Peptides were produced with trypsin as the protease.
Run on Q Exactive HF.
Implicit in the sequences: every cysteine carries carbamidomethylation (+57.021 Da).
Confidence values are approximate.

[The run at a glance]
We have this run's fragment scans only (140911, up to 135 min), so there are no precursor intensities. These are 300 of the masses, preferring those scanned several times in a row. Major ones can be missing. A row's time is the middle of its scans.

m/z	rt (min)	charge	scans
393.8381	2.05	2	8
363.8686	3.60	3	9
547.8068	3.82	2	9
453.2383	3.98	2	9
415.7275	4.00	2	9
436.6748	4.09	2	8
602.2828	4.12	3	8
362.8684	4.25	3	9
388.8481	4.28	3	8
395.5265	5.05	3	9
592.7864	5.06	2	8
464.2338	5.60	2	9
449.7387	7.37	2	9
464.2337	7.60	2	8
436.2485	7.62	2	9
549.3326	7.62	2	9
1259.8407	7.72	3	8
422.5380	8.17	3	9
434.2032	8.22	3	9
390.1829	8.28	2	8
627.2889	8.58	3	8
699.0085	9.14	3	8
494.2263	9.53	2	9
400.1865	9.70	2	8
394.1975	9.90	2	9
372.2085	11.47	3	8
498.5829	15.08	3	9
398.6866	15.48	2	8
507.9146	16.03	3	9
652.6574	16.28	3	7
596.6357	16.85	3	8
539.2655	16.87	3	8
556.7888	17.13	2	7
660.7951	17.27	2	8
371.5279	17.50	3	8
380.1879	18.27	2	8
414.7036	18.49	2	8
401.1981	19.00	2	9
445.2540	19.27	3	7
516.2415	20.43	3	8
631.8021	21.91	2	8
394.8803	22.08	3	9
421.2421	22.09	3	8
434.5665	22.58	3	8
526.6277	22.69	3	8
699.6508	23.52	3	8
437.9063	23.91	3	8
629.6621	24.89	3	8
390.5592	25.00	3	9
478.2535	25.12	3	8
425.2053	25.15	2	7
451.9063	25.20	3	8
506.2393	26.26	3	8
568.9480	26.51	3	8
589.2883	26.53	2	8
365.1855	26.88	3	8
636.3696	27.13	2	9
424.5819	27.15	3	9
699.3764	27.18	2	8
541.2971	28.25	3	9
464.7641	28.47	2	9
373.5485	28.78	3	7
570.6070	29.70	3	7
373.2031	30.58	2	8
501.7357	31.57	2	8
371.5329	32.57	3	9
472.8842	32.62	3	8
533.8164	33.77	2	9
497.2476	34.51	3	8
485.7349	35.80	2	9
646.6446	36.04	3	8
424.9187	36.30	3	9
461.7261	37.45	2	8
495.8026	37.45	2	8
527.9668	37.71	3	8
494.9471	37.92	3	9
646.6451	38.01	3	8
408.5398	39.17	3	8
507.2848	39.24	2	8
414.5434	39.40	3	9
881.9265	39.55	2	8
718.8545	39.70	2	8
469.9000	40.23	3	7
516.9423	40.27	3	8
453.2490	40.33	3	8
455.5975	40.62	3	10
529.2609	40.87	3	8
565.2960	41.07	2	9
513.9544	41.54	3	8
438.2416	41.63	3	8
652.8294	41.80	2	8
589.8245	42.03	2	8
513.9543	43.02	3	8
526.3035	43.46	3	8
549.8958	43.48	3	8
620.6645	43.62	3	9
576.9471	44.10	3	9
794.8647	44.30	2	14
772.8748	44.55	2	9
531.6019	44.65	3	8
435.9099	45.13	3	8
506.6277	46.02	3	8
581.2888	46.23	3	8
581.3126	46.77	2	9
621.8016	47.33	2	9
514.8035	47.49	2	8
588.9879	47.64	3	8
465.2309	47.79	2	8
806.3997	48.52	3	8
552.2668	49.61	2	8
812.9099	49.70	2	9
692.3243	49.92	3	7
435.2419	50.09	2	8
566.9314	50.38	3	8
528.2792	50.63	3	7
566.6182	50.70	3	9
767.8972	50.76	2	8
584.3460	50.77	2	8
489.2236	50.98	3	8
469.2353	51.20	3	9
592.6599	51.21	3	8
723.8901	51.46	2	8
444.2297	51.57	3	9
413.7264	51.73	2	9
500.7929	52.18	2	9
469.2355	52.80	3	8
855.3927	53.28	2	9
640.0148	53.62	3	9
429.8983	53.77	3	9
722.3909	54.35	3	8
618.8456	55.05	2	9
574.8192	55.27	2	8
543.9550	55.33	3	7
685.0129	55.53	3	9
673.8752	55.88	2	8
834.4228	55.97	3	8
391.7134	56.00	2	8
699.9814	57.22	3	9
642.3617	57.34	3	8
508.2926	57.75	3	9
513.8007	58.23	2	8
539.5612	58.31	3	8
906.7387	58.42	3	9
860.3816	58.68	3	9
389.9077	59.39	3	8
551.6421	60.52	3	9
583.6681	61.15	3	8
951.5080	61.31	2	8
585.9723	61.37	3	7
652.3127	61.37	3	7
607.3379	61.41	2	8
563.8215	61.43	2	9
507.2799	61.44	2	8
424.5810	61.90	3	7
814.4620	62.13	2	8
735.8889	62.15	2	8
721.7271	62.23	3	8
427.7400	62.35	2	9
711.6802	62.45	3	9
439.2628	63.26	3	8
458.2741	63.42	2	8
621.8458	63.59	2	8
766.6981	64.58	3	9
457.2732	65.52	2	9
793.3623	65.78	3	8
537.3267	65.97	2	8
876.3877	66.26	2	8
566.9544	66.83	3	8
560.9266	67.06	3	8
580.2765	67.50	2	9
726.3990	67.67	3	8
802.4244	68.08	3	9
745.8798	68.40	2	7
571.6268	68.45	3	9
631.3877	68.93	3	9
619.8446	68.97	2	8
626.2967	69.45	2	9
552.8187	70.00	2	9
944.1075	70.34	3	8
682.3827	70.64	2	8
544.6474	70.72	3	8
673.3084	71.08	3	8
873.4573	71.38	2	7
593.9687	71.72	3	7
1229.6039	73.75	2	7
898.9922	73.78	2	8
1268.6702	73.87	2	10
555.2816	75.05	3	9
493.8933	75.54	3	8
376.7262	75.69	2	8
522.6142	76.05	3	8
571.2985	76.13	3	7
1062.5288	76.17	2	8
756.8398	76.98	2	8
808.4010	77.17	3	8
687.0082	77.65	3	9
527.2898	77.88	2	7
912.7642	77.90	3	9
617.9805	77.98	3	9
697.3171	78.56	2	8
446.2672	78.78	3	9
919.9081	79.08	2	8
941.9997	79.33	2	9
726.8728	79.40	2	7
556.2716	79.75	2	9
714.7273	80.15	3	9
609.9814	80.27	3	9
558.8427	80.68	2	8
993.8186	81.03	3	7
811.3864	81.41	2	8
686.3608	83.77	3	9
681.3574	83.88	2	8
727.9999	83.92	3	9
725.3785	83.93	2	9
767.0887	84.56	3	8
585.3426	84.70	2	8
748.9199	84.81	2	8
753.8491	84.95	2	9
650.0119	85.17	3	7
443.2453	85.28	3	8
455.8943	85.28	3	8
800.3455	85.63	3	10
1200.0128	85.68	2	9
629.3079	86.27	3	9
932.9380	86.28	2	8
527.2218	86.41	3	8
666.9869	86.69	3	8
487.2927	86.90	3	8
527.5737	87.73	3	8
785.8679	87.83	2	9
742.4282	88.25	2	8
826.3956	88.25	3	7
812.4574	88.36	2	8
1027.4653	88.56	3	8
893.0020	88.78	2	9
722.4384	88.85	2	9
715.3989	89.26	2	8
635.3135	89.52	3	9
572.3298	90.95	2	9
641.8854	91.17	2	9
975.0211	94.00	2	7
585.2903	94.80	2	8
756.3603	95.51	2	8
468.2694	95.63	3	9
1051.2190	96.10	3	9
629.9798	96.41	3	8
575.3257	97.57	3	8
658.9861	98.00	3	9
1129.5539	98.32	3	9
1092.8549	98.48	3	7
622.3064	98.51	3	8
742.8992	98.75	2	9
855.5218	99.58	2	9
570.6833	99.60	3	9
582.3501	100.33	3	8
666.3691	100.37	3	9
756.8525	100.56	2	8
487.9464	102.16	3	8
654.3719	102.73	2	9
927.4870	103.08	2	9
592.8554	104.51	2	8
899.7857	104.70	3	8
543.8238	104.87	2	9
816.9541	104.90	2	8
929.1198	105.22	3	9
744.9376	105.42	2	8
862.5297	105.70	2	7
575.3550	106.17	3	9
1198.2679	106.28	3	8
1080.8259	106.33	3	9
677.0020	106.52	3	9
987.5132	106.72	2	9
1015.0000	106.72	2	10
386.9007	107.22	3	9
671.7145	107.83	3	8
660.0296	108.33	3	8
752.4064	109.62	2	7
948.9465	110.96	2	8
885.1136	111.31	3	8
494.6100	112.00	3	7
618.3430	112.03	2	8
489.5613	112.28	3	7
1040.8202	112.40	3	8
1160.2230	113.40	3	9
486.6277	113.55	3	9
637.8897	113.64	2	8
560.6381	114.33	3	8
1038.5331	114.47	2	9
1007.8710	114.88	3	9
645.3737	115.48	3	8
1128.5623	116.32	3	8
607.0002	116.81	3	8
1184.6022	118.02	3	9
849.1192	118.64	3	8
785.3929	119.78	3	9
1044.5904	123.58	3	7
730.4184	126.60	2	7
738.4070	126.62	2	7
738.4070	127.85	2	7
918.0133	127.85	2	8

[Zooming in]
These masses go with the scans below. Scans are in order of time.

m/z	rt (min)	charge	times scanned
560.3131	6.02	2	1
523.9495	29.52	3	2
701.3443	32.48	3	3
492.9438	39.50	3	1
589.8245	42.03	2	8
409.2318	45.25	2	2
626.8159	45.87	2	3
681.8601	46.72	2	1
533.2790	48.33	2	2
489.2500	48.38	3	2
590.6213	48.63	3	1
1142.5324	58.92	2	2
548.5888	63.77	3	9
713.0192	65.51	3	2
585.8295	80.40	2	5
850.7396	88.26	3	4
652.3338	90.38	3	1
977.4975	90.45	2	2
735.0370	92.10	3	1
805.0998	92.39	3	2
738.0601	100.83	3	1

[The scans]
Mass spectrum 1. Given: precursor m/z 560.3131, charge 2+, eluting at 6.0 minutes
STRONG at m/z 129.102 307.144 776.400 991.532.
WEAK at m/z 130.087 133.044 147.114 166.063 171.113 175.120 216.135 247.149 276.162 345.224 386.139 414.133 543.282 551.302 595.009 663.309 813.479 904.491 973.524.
Ion assignments:
m/z 129.10: y1-H2O
m/z 130.09: y1-NH3
m/z 133.04: imm(C(cam))
m/z 147.11: y1
m/z 216.14: b2
m/z 307.14: y2
m/z 551.30: parent-H2O++
m/z 663.31: y5
m/z 776.40: y6
m/z 813.48: b7
m/z 904.49: y7
m/z 973.52: b8
m/z 991.53: y8
Plausible peptides:
#1 KSKLENLCK - secure

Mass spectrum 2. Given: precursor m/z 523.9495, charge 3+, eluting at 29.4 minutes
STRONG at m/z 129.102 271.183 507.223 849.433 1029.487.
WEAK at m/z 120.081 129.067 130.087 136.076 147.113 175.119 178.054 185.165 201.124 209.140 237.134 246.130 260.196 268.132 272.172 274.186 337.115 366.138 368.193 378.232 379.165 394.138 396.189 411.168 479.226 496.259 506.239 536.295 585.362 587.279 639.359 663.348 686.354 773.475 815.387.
Ion assignments:
m/z 120.08: b2-NH3++
m/z 175.12: y1
m/z 271.18: y4++
m/z 272.17: y2
m/z 368.19: b3-NH3
m/z 378.23: y6++
m/z 506.24: b9-H2O++
m/z 587.28: b5
m/z 639.36: y5-NH3
m/z 686.35: b6
m/z 815.39: b7
m/z 1029.49: b9
Plausible peptides:
#1 VRD[+14.0157]DSVEVDLRPR - uncertain
#2 VR[+14.0157]DDSVEVDLRPR - outside chance
#3 VRDD[+14.0157]SVEVDLRPR - outside chance
Positional isomers that this scan does not fully resolve.

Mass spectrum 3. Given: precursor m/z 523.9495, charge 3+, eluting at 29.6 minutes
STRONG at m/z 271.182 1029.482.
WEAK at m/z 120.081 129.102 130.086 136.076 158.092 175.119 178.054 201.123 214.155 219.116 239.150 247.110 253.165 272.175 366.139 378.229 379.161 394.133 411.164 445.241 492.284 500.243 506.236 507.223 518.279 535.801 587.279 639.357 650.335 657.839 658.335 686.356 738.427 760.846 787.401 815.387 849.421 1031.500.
Ion assignments: none
Plausible peptides: no peptide assigned

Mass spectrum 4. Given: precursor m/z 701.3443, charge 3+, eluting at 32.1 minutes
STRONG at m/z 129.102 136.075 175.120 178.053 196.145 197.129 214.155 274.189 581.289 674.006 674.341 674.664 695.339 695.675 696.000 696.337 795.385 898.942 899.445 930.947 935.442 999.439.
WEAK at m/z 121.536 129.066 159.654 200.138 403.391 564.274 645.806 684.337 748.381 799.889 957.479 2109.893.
Ion assignments:
m/z 136.08: imm(Y)
m/z 175.12: y1
m/z 214.16: a2
m/z 274.19: y2
m/z 564.27: y9++
m/z 581.29: y4
m/z 645.81: y10++
m/z 695.34: parent-H2O+++
m/z 695.68: parent-NH3+++
m/z 795.39: y6
m/z 898.94: y15-CH4SO++
m/z 899.45: y15-CH4SO++ isotope
m/z 930.95: y15++
m/z 935.44: y8-CH4SO
m/z 957.48: b8-H2O
m/z 999.44: y8
Plausible peptides:
#1 QIAKDQQYKGM[+15.9949]VDCFVR - secure

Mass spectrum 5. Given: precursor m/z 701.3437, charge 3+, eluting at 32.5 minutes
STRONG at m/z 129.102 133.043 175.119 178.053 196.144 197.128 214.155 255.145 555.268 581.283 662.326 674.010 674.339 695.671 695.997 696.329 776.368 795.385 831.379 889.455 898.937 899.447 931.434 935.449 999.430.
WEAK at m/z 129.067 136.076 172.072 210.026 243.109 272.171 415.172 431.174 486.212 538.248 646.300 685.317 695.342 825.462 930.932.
The same precursor as scan 4 and at about the same time. The peaks in common include that scan's y1, y4, y6, y8 and y15++.
Ion assignments:
m/z 133.04: imm(C(cam))
m/z 136.08: imm(Y)
m/z 175.12: y1
m/z 214.16: a2
m/z 555.27: y9-H2O++
m/z 581.28: y4
m/z 695.34: parent-H2O+++
m/z 695.67: parent-NH3+++
m/z 795.39: y6
m/z 831.38: y13++
m/z 898.94: y15-CH4SO++
m/z 899.45: y15-CH4SO++ isotope
m/z 930.93: y15++
m/z 931.43: y15++ isotope
m/z 999.43: y8
Plausible peptides:
#1 QIAKDQQYKGM[+15.9949]VDCFVR - probable

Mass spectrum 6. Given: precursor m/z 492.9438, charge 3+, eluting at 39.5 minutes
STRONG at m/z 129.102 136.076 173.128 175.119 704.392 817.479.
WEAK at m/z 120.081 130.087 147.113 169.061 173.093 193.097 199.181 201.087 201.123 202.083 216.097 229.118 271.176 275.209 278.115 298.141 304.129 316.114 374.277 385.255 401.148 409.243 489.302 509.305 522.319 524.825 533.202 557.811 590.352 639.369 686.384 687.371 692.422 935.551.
Ion assignments:
m/z 173.09: a2
m/z 175.12: y1
m/z 201.09: b2
m/z 271.18: y2-NH3
m/z 316.11: b3
m/z 385.26: y3
m/z 522.32: y4
m/z 524.83: y9++
m/z 692.42: y6
m/z 935.55: y8
Plausible peptides:
#1 AEDLLDKGIHPIR - secure

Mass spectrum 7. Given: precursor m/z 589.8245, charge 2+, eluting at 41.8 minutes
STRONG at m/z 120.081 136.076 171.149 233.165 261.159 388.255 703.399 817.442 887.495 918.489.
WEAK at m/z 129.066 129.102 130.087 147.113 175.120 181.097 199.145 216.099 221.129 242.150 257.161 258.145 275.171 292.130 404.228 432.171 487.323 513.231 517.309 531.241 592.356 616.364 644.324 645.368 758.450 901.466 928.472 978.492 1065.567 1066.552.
Ion assignments:
m/z 120.08: imm(F)
m/z 129.10: y1-H2O
m/z 130.09: y1-NH3
m/z 147.11: y1
m/z 216.10: int TN
m/z 233.17: a2
m/z 242.15: int IQ
m/z 257.16: y2-H2O
m/z 258.15: y2-NH3
m/z 261.16: b2
m/z 275.17: y2
m/z 388.26: y3
m/z 432.17: int TNSE
m/z 487.32: y4
m/z 616.36: y5
m/z 703.40: y6
m/z 817.44: y7
m/z 901.47: y8-NH3
m/z 918.49: y8
Plausible peptides:
#1 LFTNSEVIQK - secure

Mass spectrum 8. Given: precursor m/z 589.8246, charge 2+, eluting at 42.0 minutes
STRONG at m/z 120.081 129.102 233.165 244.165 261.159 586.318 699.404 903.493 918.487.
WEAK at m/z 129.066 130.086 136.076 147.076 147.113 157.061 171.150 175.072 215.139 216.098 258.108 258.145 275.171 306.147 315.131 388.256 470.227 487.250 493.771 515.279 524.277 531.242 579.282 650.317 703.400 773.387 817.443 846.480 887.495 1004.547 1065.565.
Same precursor as scan 7 and at about the same time. Recurring here: that scan's b2, y1, y2, y3, y6, y7 and y8.
Ion assignments:
m/z 120.08: imm(F)
m/z 129.10: y1-H2O
m/z 130.09: y1-NH3
m/z 147.11: y1
m/z 216.10: int TN
m/z 233.17: a2
m/z 258.15: y2-NH3
m/z 261.16: b2
m/z 275.17: y2
m/z 388.26: y3
m/z 524.28: y9-H2O++
m/z 703.40: y6
m/z 773.39: b7-H2O
m/z 817.44: y7
m/z 918.49: y8
m/z 1065.57: y9
Plausible peptides:
#1 LFTNSEVIQK - secure

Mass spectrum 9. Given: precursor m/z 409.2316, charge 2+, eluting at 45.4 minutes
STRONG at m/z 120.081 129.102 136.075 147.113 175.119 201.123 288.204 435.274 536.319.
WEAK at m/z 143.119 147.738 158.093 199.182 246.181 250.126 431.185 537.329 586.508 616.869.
Ion assignments: none
Plausible peptides: unidentified

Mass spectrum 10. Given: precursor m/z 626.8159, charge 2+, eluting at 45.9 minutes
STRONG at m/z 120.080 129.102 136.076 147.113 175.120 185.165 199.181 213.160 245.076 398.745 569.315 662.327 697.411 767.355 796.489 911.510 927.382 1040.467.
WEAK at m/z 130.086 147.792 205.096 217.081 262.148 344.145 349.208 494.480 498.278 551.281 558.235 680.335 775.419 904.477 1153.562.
Ion assignments:
m/z 120.08: imm(F)
m/z 129.10: y1-H2O
m/z 130.09: y1-NH3
m/z 147.11: y1
m/z 185.17: a2
m/z 213.16: b2
m/z 217.08: int SE
m/z 551.28: y4
m/z 662.33: y5-H2O
m/z 680.34: y5
m/z 767.36: y6
m/z 927.38: y7
m/z 1040.47: y8
m/z 1153.56: y9
Plausible peptides:
#1 VLICSEEQFK - secure

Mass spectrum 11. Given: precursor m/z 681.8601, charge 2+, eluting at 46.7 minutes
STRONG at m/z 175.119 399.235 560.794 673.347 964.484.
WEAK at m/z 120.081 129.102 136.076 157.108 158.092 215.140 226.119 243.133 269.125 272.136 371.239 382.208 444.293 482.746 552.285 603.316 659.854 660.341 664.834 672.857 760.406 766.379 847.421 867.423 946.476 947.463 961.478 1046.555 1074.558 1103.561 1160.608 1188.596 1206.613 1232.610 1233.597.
Ion assignments:
m/z 136.08: imm(Y)
m/z 157.11: y1-H2O
m/z 158.09: y1-NH3
m/z 175.12: y1
m/z 215.14: a2
m/z 243.13: b2
m/z 272.14: y2-NH3
m/z 371.24: a3
m/z 382.21: b3-NH3
m/z 399.24: b3
m/z 482.75: y8++
m/z 552.29: y9-NH3++
m/z 560.79: y9++
m/z 603.32: y5
m/z 672.86: parent-H2O++
m/z 673.35: parent-NH3++
m/z 760.41: b6
m/z 766.38: y6
m/z 847.42: b7
m/z 867.42: y7
m/z 946.48: y8-H2O
m/z 947.46: y8-NH3
m/z 961.48: b8
m/z 964.48: y8
m/z 1046.56: a9
m/z 1074.56: b9
m/z 1103.56: y9-NH3
m/z 1160.61: a10
m/z 1188.60: b10
m/z 1232.61: y10-NH3
Plausible peptides:
#1 IERPTYSNLNR - secure

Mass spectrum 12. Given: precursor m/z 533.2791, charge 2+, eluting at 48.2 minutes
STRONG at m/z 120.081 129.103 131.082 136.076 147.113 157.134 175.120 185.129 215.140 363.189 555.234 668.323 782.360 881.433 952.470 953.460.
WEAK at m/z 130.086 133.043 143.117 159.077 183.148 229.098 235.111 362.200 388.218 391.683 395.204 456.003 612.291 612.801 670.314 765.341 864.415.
Ion assignments:
m/z 133.04: imm(C(cam))
m/z 136.08: imm(Y)
m/z 157.13: a2
m/z 175.12: y1
m/z 185.13: b2
m/z 391.68: y6++
m/z 395.20: y3
m/z 555.23: y4
m/z 668.32: y5
m/z 765.34: y6-NH3
m/z 782.36: y6
m/z 864.42: y7-NH3
m/z 881.43: y7
m/z 952.47: y8
Plausible peptides:
#1 LAVNICYGR - secure

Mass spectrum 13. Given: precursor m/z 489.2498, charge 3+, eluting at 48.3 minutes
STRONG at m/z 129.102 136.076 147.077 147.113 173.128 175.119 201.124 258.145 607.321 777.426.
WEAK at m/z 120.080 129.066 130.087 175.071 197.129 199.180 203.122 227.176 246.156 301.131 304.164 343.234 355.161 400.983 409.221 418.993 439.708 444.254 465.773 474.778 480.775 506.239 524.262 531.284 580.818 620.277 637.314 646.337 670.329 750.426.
Ion assignments:
m/z 129.10: y1-H2O
m/z 130.09: y1-NH3
m/z 136.08: imm(Y)
m/z 147.11: y1
m/z 444.25: y7++
m/z 531.28: y9++
m/z 580.82: y10++
Plausible peptides:
#1 SAM[+15.9949]VSSHVYELVK - probable

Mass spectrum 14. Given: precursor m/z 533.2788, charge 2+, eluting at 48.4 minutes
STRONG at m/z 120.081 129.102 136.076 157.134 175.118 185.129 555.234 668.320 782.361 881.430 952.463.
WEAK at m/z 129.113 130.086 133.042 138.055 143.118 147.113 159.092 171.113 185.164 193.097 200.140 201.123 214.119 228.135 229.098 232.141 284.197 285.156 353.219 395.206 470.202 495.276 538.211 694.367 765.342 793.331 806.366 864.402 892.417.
The same precursor as scan 12 and at about the same time. The peaks in common include scan 12's b2, y1, y3, y4, y5, y6, y7 and y8.
Ion assignments:
m/z 129.11: imm(R)
m/z 133.04: imm(C(cam))
m/z 136.08: imm(Y)
m/z 143.12: int AV-CO
m/z 157.13: a2
m/z 171.11: int AV
m/z 175.12: y1
m/z 185.13: b2
m/z 200.14: int NI-CO
m/z 214.12: int VN
m/z 228.14: int NI
m/z 232.14: y2
m/z 284.20: b3
m/z 285.16: int AVN
m/z 395.21: y3
m/z 538.21: y4-NH3
m/z 555.23: y4
m/z 668.32: y5
m/z 765.34: y6-NH3
m/z 782.36: y6
m/z 864.40: y7-NH3
m/z 881.43: y7
m/z 952.46: y8
Plausible peptides:
#1 LAVNICYGR - secure

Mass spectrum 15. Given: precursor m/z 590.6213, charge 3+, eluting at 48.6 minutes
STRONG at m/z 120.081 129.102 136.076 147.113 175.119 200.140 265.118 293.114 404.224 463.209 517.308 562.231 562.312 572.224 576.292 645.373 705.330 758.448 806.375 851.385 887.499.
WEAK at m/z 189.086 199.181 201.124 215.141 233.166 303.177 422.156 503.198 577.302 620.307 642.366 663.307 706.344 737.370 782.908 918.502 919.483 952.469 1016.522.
Ion assignments:
m/z 120.08: imm(F)
m/z 175.12: y1
m/z 189.09: b2
m/z 303.18: y2
m/z 463.21: y3
m/z 576.29: y4
m/z 705.33: y5
m/z 806.38: y6
m/z 851.39: b9
m/z 919.48: y7
Plausible peptides:
#1 STKGFSGADLTEICQR - secure
Probable second peptide in the scan: YEELQITAGR [z=2] - b2 293.11, y4 404.22, b3 422.16, y5 517.31, y7 758.45, y8 887.50

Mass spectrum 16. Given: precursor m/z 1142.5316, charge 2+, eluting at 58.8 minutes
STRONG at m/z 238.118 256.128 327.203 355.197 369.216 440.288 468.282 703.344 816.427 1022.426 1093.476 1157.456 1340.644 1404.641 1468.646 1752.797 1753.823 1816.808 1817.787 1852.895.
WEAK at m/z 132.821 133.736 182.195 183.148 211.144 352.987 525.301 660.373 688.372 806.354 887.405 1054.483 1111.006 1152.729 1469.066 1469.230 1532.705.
Ion assignments:
m/z 183.15: a2
m/z 211.14: b2
m/z 238.12: int PSA-H2O
m/z 256.13: int PSA
m/z 355.20: int PSAV
m/z 369.22: b4
m/z 440.29: a5
m/z 468.28: b5
m/z 525.30: b6
m/z 660.37: a7
m/z 688.37: b7
m/z 816.43: b8
m/z 1157.46: y10
m/z 1468.65: y13
m/z 1816.81: y16
Plausible peptides:
#1 IPSAVGYQPTLATDM[+31.9898]GSMQER - outside chance
#2 IPSAVGYQPTLATDMGSM[+31.9898]QER - outside chance
Positional isomers that this scan does not fully resolve.

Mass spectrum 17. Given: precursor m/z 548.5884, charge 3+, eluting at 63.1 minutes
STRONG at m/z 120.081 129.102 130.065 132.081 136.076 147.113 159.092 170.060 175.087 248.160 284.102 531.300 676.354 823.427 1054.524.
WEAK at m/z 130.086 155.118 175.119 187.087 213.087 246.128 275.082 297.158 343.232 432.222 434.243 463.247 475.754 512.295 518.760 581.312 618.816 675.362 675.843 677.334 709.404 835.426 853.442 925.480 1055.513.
Ion assignments: none
Plausible peptides: none found

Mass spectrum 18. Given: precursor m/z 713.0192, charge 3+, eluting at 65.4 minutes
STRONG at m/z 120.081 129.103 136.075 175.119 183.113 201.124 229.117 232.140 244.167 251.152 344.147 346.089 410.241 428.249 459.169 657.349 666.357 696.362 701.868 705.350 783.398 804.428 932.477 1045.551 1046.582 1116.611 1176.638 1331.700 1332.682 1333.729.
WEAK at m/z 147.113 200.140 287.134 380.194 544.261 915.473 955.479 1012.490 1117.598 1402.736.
Ion assignments:
m/z 136.08: imm(Y)
m/z 175.12: y1
m/z 201.12: a2
m/z 229.12: b2
m/z 232.14: y2
m/z 287.13: int ASQ
m/z 344.15: b3
m/z 346.09: int DDD
m/z 459.17: b4
m/z 657.35: y12-H2O++
m/z 666.36: y12++
m/z 701.87: y13++
m/z 705.35: y6
m/z 783.40: y14++
m/z 804.43: y7
m/z 932.48: y8
m/z 1012.49: y18++
m/z 1045.55: y9
m/z 1116.61: y10
m/z 1331.70: y12
m/z 1402.74: y13
Plausible peptides:
#1 IDDDIYASQALQVTEKDGR - secure

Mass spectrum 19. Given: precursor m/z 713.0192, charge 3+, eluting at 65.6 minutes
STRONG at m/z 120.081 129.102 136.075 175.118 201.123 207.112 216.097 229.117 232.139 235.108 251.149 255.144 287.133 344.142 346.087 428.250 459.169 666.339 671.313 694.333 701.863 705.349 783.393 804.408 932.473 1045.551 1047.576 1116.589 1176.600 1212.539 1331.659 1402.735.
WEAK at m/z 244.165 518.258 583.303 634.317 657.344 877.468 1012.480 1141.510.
Same precursor as scan 18 and at about the same time. Recurring here: that scan's y2, y6, y8, y9, y10, y13++, y14++ and y18++.
Ion assignments:
m/z 136.08: imm(Y)
m/z 175.12: y1
m/z 201.12: a2
m/z 207.11: int YA-CO
m/z 216.10: int SQ
m/z 229.12: b2
m/z 232.14: y2
m/z 235.11: int YA
m/z 287.13: int ASQ
m/z 344.14: b3
m/z 346.09: int DDD
m/z 459.17: b4
m/z 657.34: y12-H2O++
m/z 666.34: y12++
m/z 701.86: y13++
m/z 705.35: y6
m/z 783.39: y14++
m/z 804.41: y7
m/z 932.47: y8
m/z 1012.48: y18++
m/z 1045.55: y9
m/z 1116.59: y10
Plausible peptides:
#1 IDDDIYASQALQVTEKDGR - secure

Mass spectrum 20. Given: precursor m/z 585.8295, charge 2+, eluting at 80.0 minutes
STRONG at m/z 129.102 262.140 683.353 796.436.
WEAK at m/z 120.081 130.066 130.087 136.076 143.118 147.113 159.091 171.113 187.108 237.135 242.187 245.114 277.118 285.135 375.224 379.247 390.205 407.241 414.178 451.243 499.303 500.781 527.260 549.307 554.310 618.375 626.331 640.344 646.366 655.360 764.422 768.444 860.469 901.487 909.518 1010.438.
Ion assignments:
m/z 120.08: imm(F)
m/z 143.12: a2
m/z 171.11: b2
m/z 237.14: int VH
m/z 242.19: a3
m/z 245.11: y2-NH3
m/z 262.14: y2
m/z 277.12: int FE
m/z 285.14: int HF
m/z 375.22: y3
m/z 379.25: a4
m/z 390.21: int FEI
m/z 407.24: b4
m/z 414.18: int HFE
m/z 451.24: y7++
m/z 500.78: y8++
m/z 527.26: int HFEI
m/z 554.31: b5
m/z 655.36: a6
m/z 683.35: b6
m/z 764.42: y6
m/z 768.44: a7
m/z 796.44: b7
m/z 901.49: y7
m/z 909.52: b8
Plausible peptides:
#1 GLVHFEILKD - secure

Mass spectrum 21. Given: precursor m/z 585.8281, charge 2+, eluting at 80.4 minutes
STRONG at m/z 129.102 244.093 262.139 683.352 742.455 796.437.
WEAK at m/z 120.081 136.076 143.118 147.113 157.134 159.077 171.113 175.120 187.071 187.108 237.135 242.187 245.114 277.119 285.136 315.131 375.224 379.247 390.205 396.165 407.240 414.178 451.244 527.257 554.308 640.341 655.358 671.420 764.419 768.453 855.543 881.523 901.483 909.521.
Same precursor as scan 20 and at about the same time. The peaks in common include that scan's b6, b7, b8, y2, y3, y6, y7 and y7++.
Ion assignments:
m/z 120.08: imm(F)
m/z 143.12: a2
m/z 171.11: b2
m/z 242.19: a3
m/z 245.11: y2-NH3
m/z 262.14: y2
m/z 375.22: y3
m/z 379.25: a4
m/z 390.21: int FEI
m/z 396.17: int HFE-H2O
m/z 407.24: b4
m/z 414.18: int HFE
m/z 451.24: y7++
m/z 554.31: b5
m/z 655.36: a6
m/z 683.35: b6
m/z 764.42: y6
m/z 796.44: b7
m/z 881.52: a8
m/z 901.48: y7
m/z 909.52: b8
Plausible peptides:
#1 GLVHFEILKD - secure

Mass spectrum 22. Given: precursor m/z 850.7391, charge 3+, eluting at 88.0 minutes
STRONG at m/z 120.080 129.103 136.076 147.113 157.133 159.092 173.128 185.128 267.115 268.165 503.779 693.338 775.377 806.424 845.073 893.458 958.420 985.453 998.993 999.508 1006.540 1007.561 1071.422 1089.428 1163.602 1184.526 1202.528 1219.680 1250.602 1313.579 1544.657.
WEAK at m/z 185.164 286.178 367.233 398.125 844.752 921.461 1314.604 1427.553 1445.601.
Ion assignments:
m/z 129.10: y1-H2O
m/z 136.08: imm(Y)
m/z 147.11: y1
m/z 159.09: y3-H2O++
m/z 398.13: b4-H2O
m/z 503.78: y9++
m/z 693.34: y6
m/z 806.42: y7
m/z 844.75: parent-H2O+++
m/z 845.07: parent-NH3+++
m/z 893.46: y8
m/z 921.46: y17-NH3++
m/z 1006.54: y9
m/z 1071.42: b9-H2O
m/z 1089.43: b9
m/z 1184.53: b10-H2O
m/z 1202.53: b10
m/z 1445.60: b13
m/z 1544.66: b14
Plausible peptides:
#1 EGNDLYHEMIEGGVISLKDDTSK - probable

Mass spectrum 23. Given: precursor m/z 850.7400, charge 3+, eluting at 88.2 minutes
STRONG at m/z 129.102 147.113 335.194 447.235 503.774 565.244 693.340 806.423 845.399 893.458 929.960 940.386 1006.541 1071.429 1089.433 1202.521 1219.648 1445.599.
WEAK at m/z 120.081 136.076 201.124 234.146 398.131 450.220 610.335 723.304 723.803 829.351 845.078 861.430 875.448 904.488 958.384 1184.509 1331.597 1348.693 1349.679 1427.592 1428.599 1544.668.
The same precursor as scan 22 and at about the same time. The peaks in common include that scan's b13, b14, y1, y6, y7, y8, y9 and y9++.
Ion assignments:
m/z 129.10: y1-H2O
m/z 136.08: imm(Y)
m/z 147.11: y1
m/z 201.12: int IS
m/z 234.15: y2
m/z 335.19: y3
m/z 398.13: b4-H2O
m/z 447.24: y8++
m/z 450.22: y4
m/z 503.77: y9++
m/z 565.24: y5
m/z 610.34: y12++
m/z 693.34: y6
m/z 723.30: b13++
m/z 723.80: b13++ isotope
m/z 806.42: y7
m/z 829.35: b7
m/z 845.08: parent-NH3+++
m/z 861.43: y16++
m/z 875.45: y8-H2O
m/z 893.46: y8
m/z 929.96: y17++
m/z 940.39: b8-H2O
m/z 958.38: b8
m/z 1006.54: y9
m/z 1071.43: b9-H2O
m/z 1089.43: b9
m/z 1184.51: b10-H2O
m/z 1202.52: b10
m/z 1219.65: y12
m/z 1348.69: y13
m/z 1427.59: b13-H2O
m/z 1428.60: b13-NH3
m/z 1445.60: b13
m/z 1544.67: b14
Plausible peptides:
#1 EGNDLYHEMIEGGVISLKDDTSK - secure

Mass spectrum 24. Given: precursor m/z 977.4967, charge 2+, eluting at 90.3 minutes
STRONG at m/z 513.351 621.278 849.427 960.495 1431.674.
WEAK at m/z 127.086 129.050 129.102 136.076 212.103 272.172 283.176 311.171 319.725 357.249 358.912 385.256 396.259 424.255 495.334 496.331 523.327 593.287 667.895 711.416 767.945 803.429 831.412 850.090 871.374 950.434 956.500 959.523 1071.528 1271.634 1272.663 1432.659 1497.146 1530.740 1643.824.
Ion assignments:
m/z 127.09: a2
m/z 212.10: b3
m/z 272.17: y2
m/z 283.18: a4
m/z 311.17: b4
m/z 385.26: y3
m/z 396.26: a5
m/z 424.26: b5
m/z 523.33: b6
m/z 711.42: y6
m/z 956.50: y8
m/z 1071.53: y9
m/z 1271.63: y11
m/z 1431.67: y12
m/z 1530.74: y13
m/z 1643.82: y14
Plausible peptides:
#1 GPGVLVCSIDNMPTQLPR - secure

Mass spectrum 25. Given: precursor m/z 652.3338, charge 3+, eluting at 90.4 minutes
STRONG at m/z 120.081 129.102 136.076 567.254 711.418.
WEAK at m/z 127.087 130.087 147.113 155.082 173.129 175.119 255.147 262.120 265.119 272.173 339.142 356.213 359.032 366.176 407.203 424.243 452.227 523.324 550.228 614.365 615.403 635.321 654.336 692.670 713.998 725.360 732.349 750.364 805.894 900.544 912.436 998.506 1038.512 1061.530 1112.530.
Ion assignments:
m/z 127.09: a2
m/z 155.08: b2
m/z 175.12: y1
m/z 255.15: y2-NH3
m/z 272.17: y2
m/z 356.21: y6++
m/z 523.32: b6
m/z 614.37: y5
m/z 711.42: y6
m/z 998.51: b10
m/z 1112.53: b11
Plausible peptides:
#1 GPGVLVCSIDNMPTQLPR with an M+1 precursor - probable

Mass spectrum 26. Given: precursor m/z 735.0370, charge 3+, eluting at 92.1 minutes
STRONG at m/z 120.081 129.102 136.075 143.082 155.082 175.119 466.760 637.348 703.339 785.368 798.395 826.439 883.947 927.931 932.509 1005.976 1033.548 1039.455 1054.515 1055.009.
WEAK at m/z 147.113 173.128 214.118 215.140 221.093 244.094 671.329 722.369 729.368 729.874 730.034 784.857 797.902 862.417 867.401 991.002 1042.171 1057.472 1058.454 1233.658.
Ion assignments:
m/z 120.08: imm(F)
m/z 129.10: y1-H2O
m/z 136.08: imm(Y)
m/z 147.11: y1
m/z 244.09: int GGE
m/z 466.76: y8++
m/z 722.37: y6
m/z 729.37: parent-NH3+++
m/z 932.51: y8
m/z 1033.55: y9
m/z 1039.46: b10-H2O
m/z 1057.47: b10
m/z 1233.66: y11
Plausible peptides:
#1 NKYYGGESASITPLEDLFAK - probable

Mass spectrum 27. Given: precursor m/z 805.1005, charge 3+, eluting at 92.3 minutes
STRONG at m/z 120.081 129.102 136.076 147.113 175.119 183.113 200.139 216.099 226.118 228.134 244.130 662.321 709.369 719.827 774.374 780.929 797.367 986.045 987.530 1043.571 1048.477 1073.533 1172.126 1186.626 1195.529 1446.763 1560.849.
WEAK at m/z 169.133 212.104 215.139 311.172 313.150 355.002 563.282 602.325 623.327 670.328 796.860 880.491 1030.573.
Ion assignments:
m/z 120.08: imm(F)
m/z 175.12: y1
m/z 200.14: a2
m/z 212.10: int NP
m/z 215.14: int LT
m/z 216.10: int TN
m/z 228.13: b2
m/z 311.17: b3-H2O
m/z 313.15: int TNP
m/z 602.33: y5
m/z 774.37: y7
m/z 880.49: y16++
m/z 986.05: y18++
m/z 1073.53: y10
m/z 1186.63: y11
m/z 1446.76: y13
Plausible peptides:
#1 NLTNPNTVIFLIGNKGDLDAQR - probable

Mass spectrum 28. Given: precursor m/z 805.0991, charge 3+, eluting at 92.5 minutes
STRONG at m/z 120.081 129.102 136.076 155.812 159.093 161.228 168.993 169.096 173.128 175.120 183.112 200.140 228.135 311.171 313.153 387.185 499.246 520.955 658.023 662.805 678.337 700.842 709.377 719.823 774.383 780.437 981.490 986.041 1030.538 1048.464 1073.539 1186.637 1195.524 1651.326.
Same precursor as scan 27 and at about the same time. The peaks in common include that scan's b2, y1, y7, y10, y11 and y18++.
Ion assignments:
m/z 120.08: imm(F)
m/z 175.12: y1
m/z 200.14: a2
m/z 228.14: b2
m/z 311.17: b3-H2O
m/z 313.15: int TNP
m/z 774.38: y7
m/z 780.44: y14++
m/z 986.04: y18++
m/z 1073.54: y10
m/z 1186.64: y11
Plausible peptides:
#1 NLTNPNTVIFLIGNKGDLDAQR - probable

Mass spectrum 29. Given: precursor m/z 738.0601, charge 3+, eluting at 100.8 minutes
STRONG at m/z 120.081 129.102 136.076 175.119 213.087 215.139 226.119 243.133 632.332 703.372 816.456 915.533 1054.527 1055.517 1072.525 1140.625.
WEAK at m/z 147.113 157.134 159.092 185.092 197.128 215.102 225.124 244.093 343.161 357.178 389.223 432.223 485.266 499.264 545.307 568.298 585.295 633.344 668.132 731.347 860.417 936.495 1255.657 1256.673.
Ion assignments:
m/z 175.12: y1
m/z 185.09: int DP-CO
m/z 213.09: int DP
m/z 215.10: int VD
m/z 215.14: a2
m/z 225.12: b2-H2O
m/z 226.12: int PQ
m/z 243.13: b2
m/z 244.09: int DQ
m/z 343.16: int VDQ
m/z 357.18: int DQI
m/z 432.22: y3
m/z 545.31: y4
m/z 585.30: b5
m/z 632.33: y5
m/z 703.37: y6
m/z 816.46: y7
m/z 915.53: y8
m/z 1054.53: b9-H2O
m/z 1055.52: b9-NH3
m/z 1072.53: b9
m/z 1140.63: y10
m/z 1255.66: y11
Plausible peptides:
#1 ELVDQIMKDPQVLASLQER - secure

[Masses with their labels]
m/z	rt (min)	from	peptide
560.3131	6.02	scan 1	KSKLENLCK
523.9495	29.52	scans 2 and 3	VRD[+14.0157]DSVEVDLRPR (site uncertain)
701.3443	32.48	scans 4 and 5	QIAKDQQYKGM[+15.9949]VDCFVR
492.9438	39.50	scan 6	AEDLLDKGIHPIR
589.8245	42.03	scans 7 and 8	LFTNSEVIQK
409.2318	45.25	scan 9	no label
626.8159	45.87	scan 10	VLICSEEQFK
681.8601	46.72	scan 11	IERPTYSNLNR
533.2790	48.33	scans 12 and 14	LAVNICYGR
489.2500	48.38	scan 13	SAM[+15.9949]VSSHVYELVK
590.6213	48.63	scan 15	STKGFSGADLTEICQR
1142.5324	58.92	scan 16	IPSAVGYQPTLATDM[+31.9898]GSMQER (only a guess)
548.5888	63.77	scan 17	no label
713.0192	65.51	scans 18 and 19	IDDDIYASQALQVTEKDGR
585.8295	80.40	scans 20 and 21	GLVHFEILKD
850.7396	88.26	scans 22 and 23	EGNDLYHEMIEGGVISLKDDTSK
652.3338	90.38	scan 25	GPGVLVCSIDNMPTQLPR with an M+1 precursor
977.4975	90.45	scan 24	GPGVLVCSIDNMPTQLPR
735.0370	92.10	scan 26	NKYYGGESASITPLEDLFAK
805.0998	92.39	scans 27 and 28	NLTNPNTVIFLIGNKGDLDAQR
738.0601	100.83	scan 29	ELVDQIMKDPQVLASLQER